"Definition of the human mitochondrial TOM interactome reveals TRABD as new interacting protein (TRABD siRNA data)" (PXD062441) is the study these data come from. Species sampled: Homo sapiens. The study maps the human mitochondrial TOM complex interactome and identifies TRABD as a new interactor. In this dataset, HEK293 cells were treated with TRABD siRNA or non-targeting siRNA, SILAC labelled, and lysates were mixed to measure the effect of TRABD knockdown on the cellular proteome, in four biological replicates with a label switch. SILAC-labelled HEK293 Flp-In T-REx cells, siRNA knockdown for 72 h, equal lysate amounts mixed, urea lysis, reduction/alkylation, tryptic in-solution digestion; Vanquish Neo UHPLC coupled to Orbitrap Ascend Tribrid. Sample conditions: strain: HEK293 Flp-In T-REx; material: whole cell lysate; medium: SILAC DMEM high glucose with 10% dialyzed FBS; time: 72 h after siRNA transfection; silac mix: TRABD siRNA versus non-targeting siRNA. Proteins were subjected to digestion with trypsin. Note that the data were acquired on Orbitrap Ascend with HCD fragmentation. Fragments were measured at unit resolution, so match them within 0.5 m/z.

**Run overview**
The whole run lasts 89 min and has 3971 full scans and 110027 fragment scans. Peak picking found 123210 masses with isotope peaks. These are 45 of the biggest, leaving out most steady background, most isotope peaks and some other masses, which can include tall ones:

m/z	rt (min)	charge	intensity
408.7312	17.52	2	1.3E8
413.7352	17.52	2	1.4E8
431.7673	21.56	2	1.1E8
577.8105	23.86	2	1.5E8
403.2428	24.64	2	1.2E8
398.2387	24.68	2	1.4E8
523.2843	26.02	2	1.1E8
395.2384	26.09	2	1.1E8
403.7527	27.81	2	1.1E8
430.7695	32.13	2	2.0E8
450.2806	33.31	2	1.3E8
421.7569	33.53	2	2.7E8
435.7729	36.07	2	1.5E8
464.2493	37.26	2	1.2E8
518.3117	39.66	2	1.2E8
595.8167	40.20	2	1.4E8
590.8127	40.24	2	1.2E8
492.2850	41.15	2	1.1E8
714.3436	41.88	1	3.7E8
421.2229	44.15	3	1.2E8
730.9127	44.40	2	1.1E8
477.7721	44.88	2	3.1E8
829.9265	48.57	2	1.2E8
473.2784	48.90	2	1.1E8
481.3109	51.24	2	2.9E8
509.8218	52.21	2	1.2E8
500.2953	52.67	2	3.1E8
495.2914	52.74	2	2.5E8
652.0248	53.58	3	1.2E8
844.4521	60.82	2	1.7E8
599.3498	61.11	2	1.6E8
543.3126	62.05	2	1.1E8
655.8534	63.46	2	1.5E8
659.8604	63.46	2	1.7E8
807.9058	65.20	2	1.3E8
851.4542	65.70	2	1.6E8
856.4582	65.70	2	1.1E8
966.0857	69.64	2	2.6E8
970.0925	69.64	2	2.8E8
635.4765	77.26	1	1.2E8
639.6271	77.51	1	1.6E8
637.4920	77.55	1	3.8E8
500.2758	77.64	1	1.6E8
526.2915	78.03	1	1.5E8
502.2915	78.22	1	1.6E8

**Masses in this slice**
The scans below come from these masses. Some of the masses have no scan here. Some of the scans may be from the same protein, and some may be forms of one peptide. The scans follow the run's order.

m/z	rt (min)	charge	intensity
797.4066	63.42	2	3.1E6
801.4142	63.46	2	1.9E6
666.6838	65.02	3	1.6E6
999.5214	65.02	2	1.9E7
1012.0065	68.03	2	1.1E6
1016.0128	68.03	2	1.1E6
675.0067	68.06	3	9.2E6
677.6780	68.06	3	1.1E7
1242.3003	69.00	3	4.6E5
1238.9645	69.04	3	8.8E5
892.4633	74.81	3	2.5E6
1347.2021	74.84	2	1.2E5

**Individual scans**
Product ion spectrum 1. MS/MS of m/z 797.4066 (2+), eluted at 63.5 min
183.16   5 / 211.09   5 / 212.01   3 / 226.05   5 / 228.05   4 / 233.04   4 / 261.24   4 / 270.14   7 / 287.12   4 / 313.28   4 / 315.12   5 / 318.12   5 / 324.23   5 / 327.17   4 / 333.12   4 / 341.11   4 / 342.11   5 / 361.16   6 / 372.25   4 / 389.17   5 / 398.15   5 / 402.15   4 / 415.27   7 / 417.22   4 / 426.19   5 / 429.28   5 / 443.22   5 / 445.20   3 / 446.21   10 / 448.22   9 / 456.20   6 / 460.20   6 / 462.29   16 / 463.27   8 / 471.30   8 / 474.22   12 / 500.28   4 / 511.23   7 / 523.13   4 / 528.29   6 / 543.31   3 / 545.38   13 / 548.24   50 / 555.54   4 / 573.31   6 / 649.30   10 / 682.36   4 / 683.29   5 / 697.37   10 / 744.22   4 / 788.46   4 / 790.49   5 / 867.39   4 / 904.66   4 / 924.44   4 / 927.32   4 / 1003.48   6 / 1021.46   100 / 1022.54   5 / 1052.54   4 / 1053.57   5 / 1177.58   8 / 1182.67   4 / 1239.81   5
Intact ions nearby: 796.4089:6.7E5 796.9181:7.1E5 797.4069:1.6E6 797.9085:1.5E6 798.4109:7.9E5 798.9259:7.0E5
Best match: GVLFGVPGAFTPGC[Carbamidomethyl]SK, probability 0.99
Source protein: Peroxiredoxin-5, mitochondrial (PRDX5, P30044)
Peak assignments: 548.24 (y5) | 649.30 (y6) | 867.39 (y8) | 924.44 (y9) | 1021.46 (y10) | 511.23 (y10++) | 1177.58 (y12) | 270.14 (b3) | 417.22 (b4) | 474.22 (b5) | 573.31 (b6) | 1003.48 (y10-H2O) | 456.20 (b5-H2O) | 1182.67 (b13-H2O) | 389.17 (a4) | 446.21 (a5) | 545.38 (a6) | 788.46 (p-H2O++) | 1022.54 (y10 isotope)

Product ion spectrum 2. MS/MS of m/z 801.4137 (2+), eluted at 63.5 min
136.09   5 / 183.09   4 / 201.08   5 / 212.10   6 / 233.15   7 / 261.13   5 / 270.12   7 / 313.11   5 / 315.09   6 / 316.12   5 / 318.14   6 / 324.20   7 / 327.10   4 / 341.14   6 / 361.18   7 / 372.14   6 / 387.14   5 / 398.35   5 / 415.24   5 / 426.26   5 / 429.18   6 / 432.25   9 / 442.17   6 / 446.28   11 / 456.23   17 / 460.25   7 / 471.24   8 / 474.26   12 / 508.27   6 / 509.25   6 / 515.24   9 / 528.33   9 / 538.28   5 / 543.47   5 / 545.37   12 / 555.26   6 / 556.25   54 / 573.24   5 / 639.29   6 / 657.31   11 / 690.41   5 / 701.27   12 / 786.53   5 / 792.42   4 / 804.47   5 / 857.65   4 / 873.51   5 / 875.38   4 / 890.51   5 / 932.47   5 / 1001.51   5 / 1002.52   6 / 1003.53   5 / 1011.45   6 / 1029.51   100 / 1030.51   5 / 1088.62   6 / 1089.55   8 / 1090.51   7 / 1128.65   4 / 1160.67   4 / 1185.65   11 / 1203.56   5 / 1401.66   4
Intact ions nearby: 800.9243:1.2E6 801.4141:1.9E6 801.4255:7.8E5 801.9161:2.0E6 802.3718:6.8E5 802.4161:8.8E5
Compared with scan 1, the neutral mass is about 8.01 Da heavier. Recurring here: that scan's b3, b5 and b6. Moved by the same mass: that scan's y5 to 556.25, y6 to 657.31, y8 to 875.38, y9 to 932.47, y10 to 1029.51.
Best match: GVLFGVPGAFTPGC[Carbamidomethyl]SK[Label:13C(6)15N(2)], probability 0.99
Source protein: Peroxiredoxin-5, mitochondrial (PRDX5, P30044)
Peak assignments: 556.25 (y5) | 657.31 (y6) | 804.47 (y7) | 875.38 (y8) | 932.47 (y9) | 1029.51 (y10) | 515.24 (y10++) | 1128.65 (y11) | 1185.65 (y12) | 270.12 (b3) | 474.26 (b5) | 573.24 (b6) | 442.17 (y4-NH3) | 538.28 (y5-H2O) | 639.29 (y6-H2O) | 1011.45 (y10-H2O) | 456.23 (b5-H2O) | 555.26 (b6-H2O) | 446.28 (a5) | 545.37 (a6) | 792.42 (p-H2O++) | 1030.51 (y10 isotope)

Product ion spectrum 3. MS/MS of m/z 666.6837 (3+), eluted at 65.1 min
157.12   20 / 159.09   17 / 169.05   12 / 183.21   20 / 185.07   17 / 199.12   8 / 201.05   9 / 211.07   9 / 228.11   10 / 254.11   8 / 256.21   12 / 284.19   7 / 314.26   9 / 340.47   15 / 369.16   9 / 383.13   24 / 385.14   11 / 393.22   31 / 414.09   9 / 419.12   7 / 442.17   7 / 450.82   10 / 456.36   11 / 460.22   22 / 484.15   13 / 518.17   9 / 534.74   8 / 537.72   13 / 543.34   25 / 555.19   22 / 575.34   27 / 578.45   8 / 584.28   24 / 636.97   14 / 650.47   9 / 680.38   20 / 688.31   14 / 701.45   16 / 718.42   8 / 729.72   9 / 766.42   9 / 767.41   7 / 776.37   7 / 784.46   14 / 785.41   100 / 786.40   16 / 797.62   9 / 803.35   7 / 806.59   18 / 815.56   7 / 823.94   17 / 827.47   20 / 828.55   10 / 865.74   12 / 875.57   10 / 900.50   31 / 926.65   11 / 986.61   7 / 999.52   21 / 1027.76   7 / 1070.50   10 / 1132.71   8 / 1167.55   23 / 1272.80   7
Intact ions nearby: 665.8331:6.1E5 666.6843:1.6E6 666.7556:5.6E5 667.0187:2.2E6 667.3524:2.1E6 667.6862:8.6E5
Best match: AIAELGIYPAVDPLDSTSR[Label:13C(6)15N(4)], probability 0.99
Source protein: ATP synthase F(1) complex subunit beta, mitochondrial (ATP5F1B, P06576)
Peak assignments: 460.22 (y4) | 575.34 (y5) | 688.31 (y6) | 785.41 (y7) | 393.22 (y7++) | 900.50 (y8) | 450.82 (y8++) | 1070.50 (y10) | 1167.55 (y11) | 584.28 (y11++) | 256.21 (b3) | 385.14 (b4) | 555.19 (b6) | 254.11 (y2-H2O) | 442.17 (y4-H2O) | 157.12 (a2) | 228.11 (a3) | 803.35 (a8) | 185.07 (y1 or b2) | 999.52 (b10 or y9) | 786.40 (y7 isotope)

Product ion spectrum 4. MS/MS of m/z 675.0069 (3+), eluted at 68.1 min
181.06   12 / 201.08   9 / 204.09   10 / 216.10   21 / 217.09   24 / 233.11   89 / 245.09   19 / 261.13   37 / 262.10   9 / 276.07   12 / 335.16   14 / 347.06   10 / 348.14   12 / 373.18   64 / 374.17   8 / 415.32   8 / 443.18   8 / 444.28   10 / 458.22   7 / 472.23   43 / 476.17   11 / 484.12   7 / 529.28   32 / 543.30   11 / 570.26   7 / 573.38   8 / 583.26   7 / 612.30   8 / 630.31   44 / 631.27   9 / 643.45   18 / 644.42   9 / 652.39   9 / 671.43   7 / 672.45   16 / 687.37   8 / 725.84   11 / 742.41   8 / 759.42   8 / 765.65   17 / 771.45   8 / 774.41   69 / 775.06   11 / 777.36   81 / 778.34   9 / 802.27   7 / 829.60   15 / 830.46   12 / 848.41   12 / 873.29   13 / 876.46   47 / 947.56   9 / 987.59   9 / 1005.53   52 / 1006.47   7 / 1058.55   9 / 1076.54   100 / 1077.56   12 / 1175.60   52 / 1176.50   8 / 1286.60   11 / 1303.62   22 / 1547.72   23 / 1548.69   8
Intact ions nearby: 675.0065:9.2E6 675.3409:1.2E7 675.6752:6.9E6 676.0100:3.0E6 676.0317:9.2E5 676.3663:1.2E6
Best match: FLSQPFQVAEVFTGHMGK, probability 0.99
Source protein: ATP synthase F(1) complex subunit beta, mitochondrial (ATP5F1B, P06576)
Peak assignments: 204.09 (y2) | 335.16 (y3) | 472.23 (y4) | 529.28 (y5) | 630.31 (y6) | 777.36 (y7) | 876.46 (y8) | 1005.53 (y9) | 1076.54 (y10) | 1175.60 (y11) | 1303.62 (y12) | 652.39 (y12++) | 725.84 (y13++) | 1547.72 (y14) | 774.41 (y14++) | 261.13 (b2) | 348.14 (b3) | 476.17 (b4) | 573.38 (b5) | 848.41 (b7) | 947.56 (b8) | 612.30 (y6-H2O) | 759.42 (y7-H2O) | 1058.55 (y10-H2O) | 1286.60 (y12-NH3) | 643.45 (y12-H2O++) | 829.60 (y15-H2O++) | 458.22 (b4-H2O) | 233.11 (a2) | 631.27 (y6 isotope) | 778.34 (y7 isotope) | 1006.47 (y9 isotope) | 1077.56 (y10 isotope) | 1176.50 (y11 isotope) | 1548.69 (y14 isotope)

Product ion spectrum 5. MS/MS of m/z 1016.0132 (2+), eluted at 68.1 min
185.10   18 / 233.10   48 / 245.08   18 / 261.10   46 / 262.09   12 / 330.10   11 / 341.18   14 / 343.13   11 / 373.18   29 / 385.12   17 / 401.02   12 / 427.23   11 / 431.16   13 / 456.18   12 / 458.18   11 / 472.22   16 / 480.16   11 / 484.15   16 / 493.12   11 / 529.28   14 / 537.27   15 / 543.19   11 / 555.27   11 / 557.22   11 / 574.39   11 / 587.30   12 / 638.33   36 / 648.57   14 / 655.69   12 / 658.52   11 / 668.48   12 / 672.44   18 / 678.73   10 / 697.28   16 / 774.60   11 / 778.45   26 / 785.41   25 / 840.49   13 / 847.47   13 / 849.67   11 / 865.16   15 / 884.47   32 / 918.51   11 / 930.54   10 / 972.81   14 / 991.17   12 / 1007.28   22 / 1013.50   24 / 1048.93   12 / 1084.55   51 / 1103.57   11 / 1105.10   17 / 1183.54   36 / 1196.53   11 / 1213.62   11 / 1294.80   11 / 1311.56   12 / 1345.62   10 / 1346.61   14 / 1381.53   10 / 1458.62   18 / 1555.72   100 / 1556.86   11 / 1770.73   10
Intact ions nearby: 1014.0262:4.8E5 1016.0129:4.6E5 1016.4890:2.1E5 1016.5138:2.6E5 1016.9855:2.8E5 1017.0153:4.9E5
Against scan 4, this peptide measures about 8.01 Da heavier. Recurring here: that scan's b2. Moved by the same mass: scan 4's y3 to 343.13, y4 to 480.16, y5 to 537.27, y6 to 638.33, y7 to 785.41.
Best match: FLSQPFQVAEVFTGHMGK[Label:13C(6)15N(2)], probability 0.99
Source protein: ATP synthase F(1) complex subunit beta, mitochondrial (ATP5F1B, P06576)
Peak assignments: 343.13 (y3) | 480.16 (y4) | 537.27 (y5) | 638.33 (y6) | 785.41 (y7) | 884.47 (y8) | 1013.50 (y9) | 1084.55 (y10) | 1183.54 (y11) | 1311.56 (y12) | 1458.62 (y13) | 1555.72 (y14) | 778.45 (y14++) | 1770.73 (y16) | 261.10 (b2) | 330.10 (b3-H2O) | 458.18 (b4-H2O) | 555.27 (b5-H2O) | 930.54 (b8-NH3) | 233.10 (a2) | 1007.28 (p-H2O++) | 1556.86 (y14 isotope)

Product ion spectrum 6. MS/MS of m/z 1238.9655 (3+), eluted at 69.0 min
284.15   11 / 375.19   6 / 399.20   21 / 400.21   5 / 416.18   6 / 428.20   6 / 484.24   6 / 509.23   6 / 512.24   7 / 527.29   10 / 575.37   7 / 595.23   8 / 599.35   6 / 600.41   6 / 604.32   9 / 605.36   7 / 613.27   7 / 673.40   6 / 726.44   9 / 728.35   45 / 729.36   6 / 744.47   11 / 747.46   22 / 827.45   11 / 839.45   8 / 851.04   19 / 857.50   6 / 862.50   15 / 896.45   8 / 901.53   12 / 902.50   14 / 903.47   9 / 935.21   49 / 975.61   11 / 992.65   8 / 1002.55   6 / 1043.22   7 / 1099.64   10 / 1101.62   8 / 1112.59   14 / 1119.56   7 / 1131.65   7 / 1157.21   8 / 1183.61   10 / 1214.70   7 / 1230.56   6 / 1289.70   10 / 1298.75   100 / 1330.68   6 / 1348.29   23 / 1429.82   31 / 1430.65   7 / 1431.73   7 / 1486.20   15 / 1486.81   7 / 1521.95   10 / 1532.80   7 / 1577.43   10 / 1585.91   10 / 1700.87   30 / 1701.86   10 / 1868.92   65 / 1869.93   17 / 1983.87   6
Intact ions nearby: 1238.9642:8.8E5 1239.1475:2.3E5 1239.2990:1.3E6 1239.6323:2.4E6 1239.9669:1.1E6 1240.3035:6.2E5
Best match: GSITSVQAIYVPADDLTDPAPATTFAHLDATTVLSR, probability 0.99
Source protein: ATP synthase F(1) complex subunit beta, mitochondrial (ATP5F1B, P06576)
Peak assignments: 375.19 (y3) | 575.37 (y5) | 747.46 (y7) | 862.50 (y8) | 975.61 (y9) | 1112.59 (y10) | 1183.61 (y11) | 1330.68 (y12) | 1431.73 (y13) | 1532.80 (y14) | 1700.87 (y16) | 851.04 (y16++) | 1868.92 (y18) | 935.21 (y18++) | 1043.22 (y20++) | 1099.64 (y21++) | 1157.21 (y22++) | 1214.70 (y23++) | 1298.75 (y25++) | 1348.29 (y26++) | 1429.82 (y27++) | 1486.20 (y28++) | 1521.95 (y29++) | 673.40 (b7) | 744.47 (b8) | 857.50 (b9) | 1119.56 (b11) | 1289.70 (y25-H2O++) | 428.20 (b5-H2O) | 527.29 (b6-H2O) | 726.44 (b8-H2O) | 839.45 (b9-H2O) | 1002.55 (b10-H2O) | 1101.62 (b11-H2O) | 1585.91 (y30++ or y15-H2O) | 1701.86 (y16 isotope) | 1869.93 (y18 isotope)

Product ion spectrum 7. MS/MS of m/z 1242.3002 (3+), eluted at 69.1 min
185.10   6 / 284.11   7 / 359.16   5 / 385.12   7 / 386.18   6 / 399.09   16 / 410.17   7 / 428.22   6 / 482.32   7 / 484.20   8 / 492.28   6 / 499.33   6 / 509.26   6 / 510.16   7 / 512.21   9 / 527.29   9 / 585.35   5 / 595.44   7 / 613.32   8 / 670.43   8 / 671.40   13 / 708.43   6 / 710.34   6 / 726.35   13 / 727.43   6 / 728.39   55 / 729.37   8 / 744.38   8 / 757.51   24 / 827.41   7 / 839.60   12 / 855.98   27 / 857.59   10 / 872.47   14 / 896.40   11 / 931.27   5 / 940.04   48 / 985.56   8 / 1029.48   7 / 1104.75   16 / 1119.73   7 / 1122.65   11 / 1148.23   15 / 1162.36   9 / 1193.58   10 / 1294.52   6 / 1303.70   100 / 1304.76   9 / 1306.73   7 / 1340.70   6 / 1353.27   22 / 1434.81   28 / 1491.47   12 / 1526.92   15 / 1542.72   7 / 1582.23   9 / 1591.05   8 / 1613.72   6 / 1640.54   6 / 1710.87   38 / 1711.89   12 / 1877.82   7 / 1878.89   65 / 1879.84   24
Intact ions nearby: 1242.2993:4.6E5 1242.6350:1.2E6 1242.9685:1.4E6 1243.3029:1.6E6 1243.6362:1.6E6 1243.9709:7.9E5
Relative to scan 6, the neutral mass is about 10.00 Da heavier. Shared peaks include scan 6's b8, b9 and b11. Moved by the same mass: scan 6's y3 to 385.12, y5 to 585.35, y7 to 757.51, y8 to 872.47, y9 to 985.56.
Best match: GSITSVQAIYVPADDLTDPAPATTFAHLDATTVLSR[Label:13C(6)15N(4)], probability 0.99
Source protein: ATP synthase F(1) complex subunit beta, mitochondrial (ATP5F1B, P06576)
Peak assignments: 185.10 (y1) | 385.12 (y3) | 484.20 (y4) | 585.35 (y5) | 757.51 (y7) | 872.47 (y8) | 985.56 (y9) | 1122.65 (y10) | 1193.58 (y11) | 1340.70 (y12) | 1542.72 (y14) | 1710.87 (y16) | 855.98 (y16++) | 1878.89 (y18) | 940.04 (y18++) | 1104.75 (y21++) | 1162.36 (y22++) | 1303.70 (y25++) | 1353.27 (y26++) | 1434.81 (y27++) | 1491.47 (y28++) | 1526.92 (y29++) | 1591.05 (y30++) | 1640.54 (y31++) | 359.16 (b4) | 744.38 (b8) | 857.59 (b9) | 1119.73 (b11) | 428.22 (b5-H2O) | 527.29 (b6-H2O) | 726.35 (b8-H2O) | 839.60 (b9-H2O) | 1582.23 (y30-H2O++ or y30-NH3++) | 1711.89 (y16 isotope) | 1879.84 (y18 isotope)

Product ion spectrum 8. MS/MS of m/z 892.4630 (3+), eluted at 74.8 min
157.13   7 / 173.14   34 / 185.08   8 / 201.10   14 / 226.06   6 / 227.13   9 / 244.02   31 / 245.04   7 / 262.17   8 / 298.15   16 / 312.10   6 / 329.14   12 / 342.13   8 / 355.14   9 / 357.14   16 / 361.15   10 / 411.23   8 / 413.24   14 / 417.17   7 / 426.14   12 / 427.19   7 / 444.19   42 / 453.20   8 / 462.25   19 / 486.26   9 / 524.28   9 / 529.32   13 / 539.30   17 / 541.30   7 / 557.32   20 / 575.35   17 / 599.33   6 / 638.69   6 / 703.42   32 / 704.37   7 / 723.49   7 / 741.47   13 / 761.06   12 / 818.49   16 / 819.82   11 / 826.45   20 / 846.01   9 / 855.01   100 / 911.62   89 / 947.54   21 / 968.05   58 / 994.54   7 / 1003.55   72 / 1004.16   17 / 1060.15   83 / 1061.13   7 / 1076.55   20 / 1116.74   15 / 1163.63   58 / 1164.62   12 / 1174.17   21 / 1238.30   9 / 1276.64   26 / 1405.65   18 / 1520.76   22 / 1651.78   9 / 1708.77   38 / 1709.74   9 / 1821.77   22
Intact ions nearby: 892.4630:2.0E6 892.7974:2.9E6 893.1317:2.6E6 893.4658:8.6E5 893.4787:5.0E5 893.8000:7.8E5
Best match: SLQDIIAILGMDELSEEDKLTVSR, probability 0.99
Source protein: ATP synthase F(1) complex subunit beta, mitochondrial (ATP5F1B, P06576)
Peak assignments: 262.17 (y2) | 361.15 (y3) | 462.25 (y4) | 575.35 (y5) | 703.42 (y6) | 818.49 (y7) | 947.54 (y8) | 1076.55 (y9) | 1163.63 (y10) | 1276.64 (y11) | 638.69 (y11++) | 1405.65 (y12) | 1520.76 (y13) | 761.06 (y13++) | 1651.78 (y14) | 1708.77 (y15) | 855.01 (y15++) | 1821.77 (y16) | 911.62 (y16++) | 968.05 (y17++) | 1003.55 (y18++) | 1060.15 (y19++) | 1116.74 (y20++) | 1174.17 (y21++) | 1238.30 (y22++) | 201.10 (b2) | 329.14 (b3) | 444.19 (b4) | 557.32 (b5) | 741.47 (b7) | 157.13 (y1-H2O) | 846.01 (y15-H2O++) | 994.54 (y18-H2O++) | 312.10 (b3-NH3) | 426.14 (b4-H2O) | 539.30 (b5-H2O) | 723.49 (b7-H2O) | 173.14 (a2) | 529.32 (a5) | 826.45 (y14++ or a8) | 704.37 (y6 isotope) | 1164.62 (y10 isotope) | 1709.74 (y15 isotope)

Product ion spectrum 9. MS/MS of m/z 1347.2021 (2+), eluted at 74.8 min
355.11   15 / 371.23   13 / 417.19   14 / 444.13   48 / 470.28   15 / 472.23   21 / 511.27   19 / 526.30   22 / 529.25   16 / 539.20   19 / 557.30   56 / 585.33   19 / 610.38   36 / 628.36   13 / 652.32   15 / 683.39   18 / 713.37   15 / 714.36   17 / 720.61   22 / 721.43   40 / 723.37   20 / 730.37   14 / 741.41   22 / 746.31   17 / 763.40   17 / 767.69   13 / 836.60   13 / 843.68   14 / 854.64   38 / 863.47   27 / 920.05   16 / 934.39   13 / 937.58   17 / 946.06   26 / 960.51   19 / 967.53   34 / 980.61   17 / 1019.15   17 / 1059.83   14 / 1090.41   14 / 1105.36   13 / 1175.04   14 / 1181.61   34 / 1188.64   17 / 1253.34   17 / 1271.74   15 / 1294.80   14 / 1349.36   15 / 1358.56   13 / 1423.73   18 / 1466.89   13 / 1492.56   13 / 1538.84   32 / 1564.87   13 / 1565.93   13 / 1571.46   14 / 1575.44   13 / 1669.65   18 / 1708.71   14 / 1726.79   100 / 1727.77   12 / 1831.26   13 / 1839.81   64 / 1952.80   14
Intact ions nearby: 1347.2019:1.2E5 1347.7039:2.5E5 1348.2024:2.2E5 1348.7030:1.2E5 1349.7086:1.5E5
Relative to scan 8, the neutral mass is about 18.02 Da heavier. Recurring here: scan 8's b4, b5 and b7. Shifted by that mass: scan 8's y6 to 721.43, y10 to 1181.61, y12 to 1423.73, y13 to 1538.84, y14 to 1669.65.
Best match: SLQDIIAILGMDELSEEDK[Label:13C(6)15N(2)]LTVSR[Label:13C(6)15N(4)], probability 0.99
Source protein: ATP synthase F(1) complex subunit beta, mitochondrial (ATP5F1B, P06576)
Peak assignments: 371.23 (y3) | 472.23 (y4) | 585.33 (y5) | 721.43 (y6) | 1181.61 (y10) | 1423.73 (y12) | 1538.84 (y13) | 1669.65 (y14) | 1726.79 (y15) | 1839.81 (y16) | 444.13 (b4) | 557.30 (b5) | 741.41 (b7) | 854.64 (b8) | 967.53 (b9) | 539.20 (b5-H2O) | 652.32 (b6-H2O) | 723.37 (b7-H2O) | 529.25 (a5) | 713.37 (a7) | 836.60 (y7 or b8-H2O) | 1294.80 (y11 or y23-H2O++) | 1727.77 (y15 isotope)

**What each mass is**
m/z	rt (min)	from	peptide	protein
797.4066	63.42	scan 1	GVLFGVPGAFTPGC[Carbamidomethyl]SK	PRDX5
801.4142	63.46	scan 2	GVLFGVPGAFTPGC[Carbamidomethyl]SK[Label:13C(6)15N(2)]	PRDX5
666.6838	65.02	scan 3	AIAELGIYPAVDPLDSTSR[Label:13C(6)15N(4)]	ATP5F1B
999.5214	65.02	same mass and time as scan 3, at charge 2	AIAELGIYPAVDPLDSTSR[Label:13C(6)15N(4)]	ATP5F1B
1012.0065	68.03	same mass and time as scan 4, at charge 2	FLSQPFQVAEVFTGHMGK	ATP5F1B
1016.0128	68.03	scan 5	FLSQPFQVAEVFTGHMGK[Label:13C(6)15N(2)]	ATP5F1B
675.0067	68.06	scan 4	FLSQPFQVAEVFTGHMGK	ATP5F1B
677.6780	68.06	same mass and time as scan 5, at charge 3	FLSQPFQVAEVFTGHMGK[Label:13C(6)15N(2)]	ATP5F1B
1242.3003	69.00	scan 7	GSITSVQAIYVPADDLTDPAPATTFAHLDATTVLSR[Label:13C(6)15N(4)]	ATP5F1B
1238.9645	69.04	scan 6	GSITSVQAIYVPADDLTDPAPATTFAHLDATTVLSR	ATP5F1B
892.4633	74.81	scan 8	SLQDIIAILGMDELSEEDKLTVSR	ATP5F1B
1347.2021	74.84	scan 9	SLQDIIAILGMDELSEEDK[Label:13C(6)15N(2)]LTVSR[Label:13C(6)15N(4)]	ATP5F1B

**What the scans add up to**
- Scans 3, 4, 5, 6, 7, 8 and 9: 4 peptides of ATP synthase F(1) complex subunit beta, mitochondrial (ATP5F1B, P06576). These scans cover residues 352-406, 433-456 and 463-480 of its 529 residues.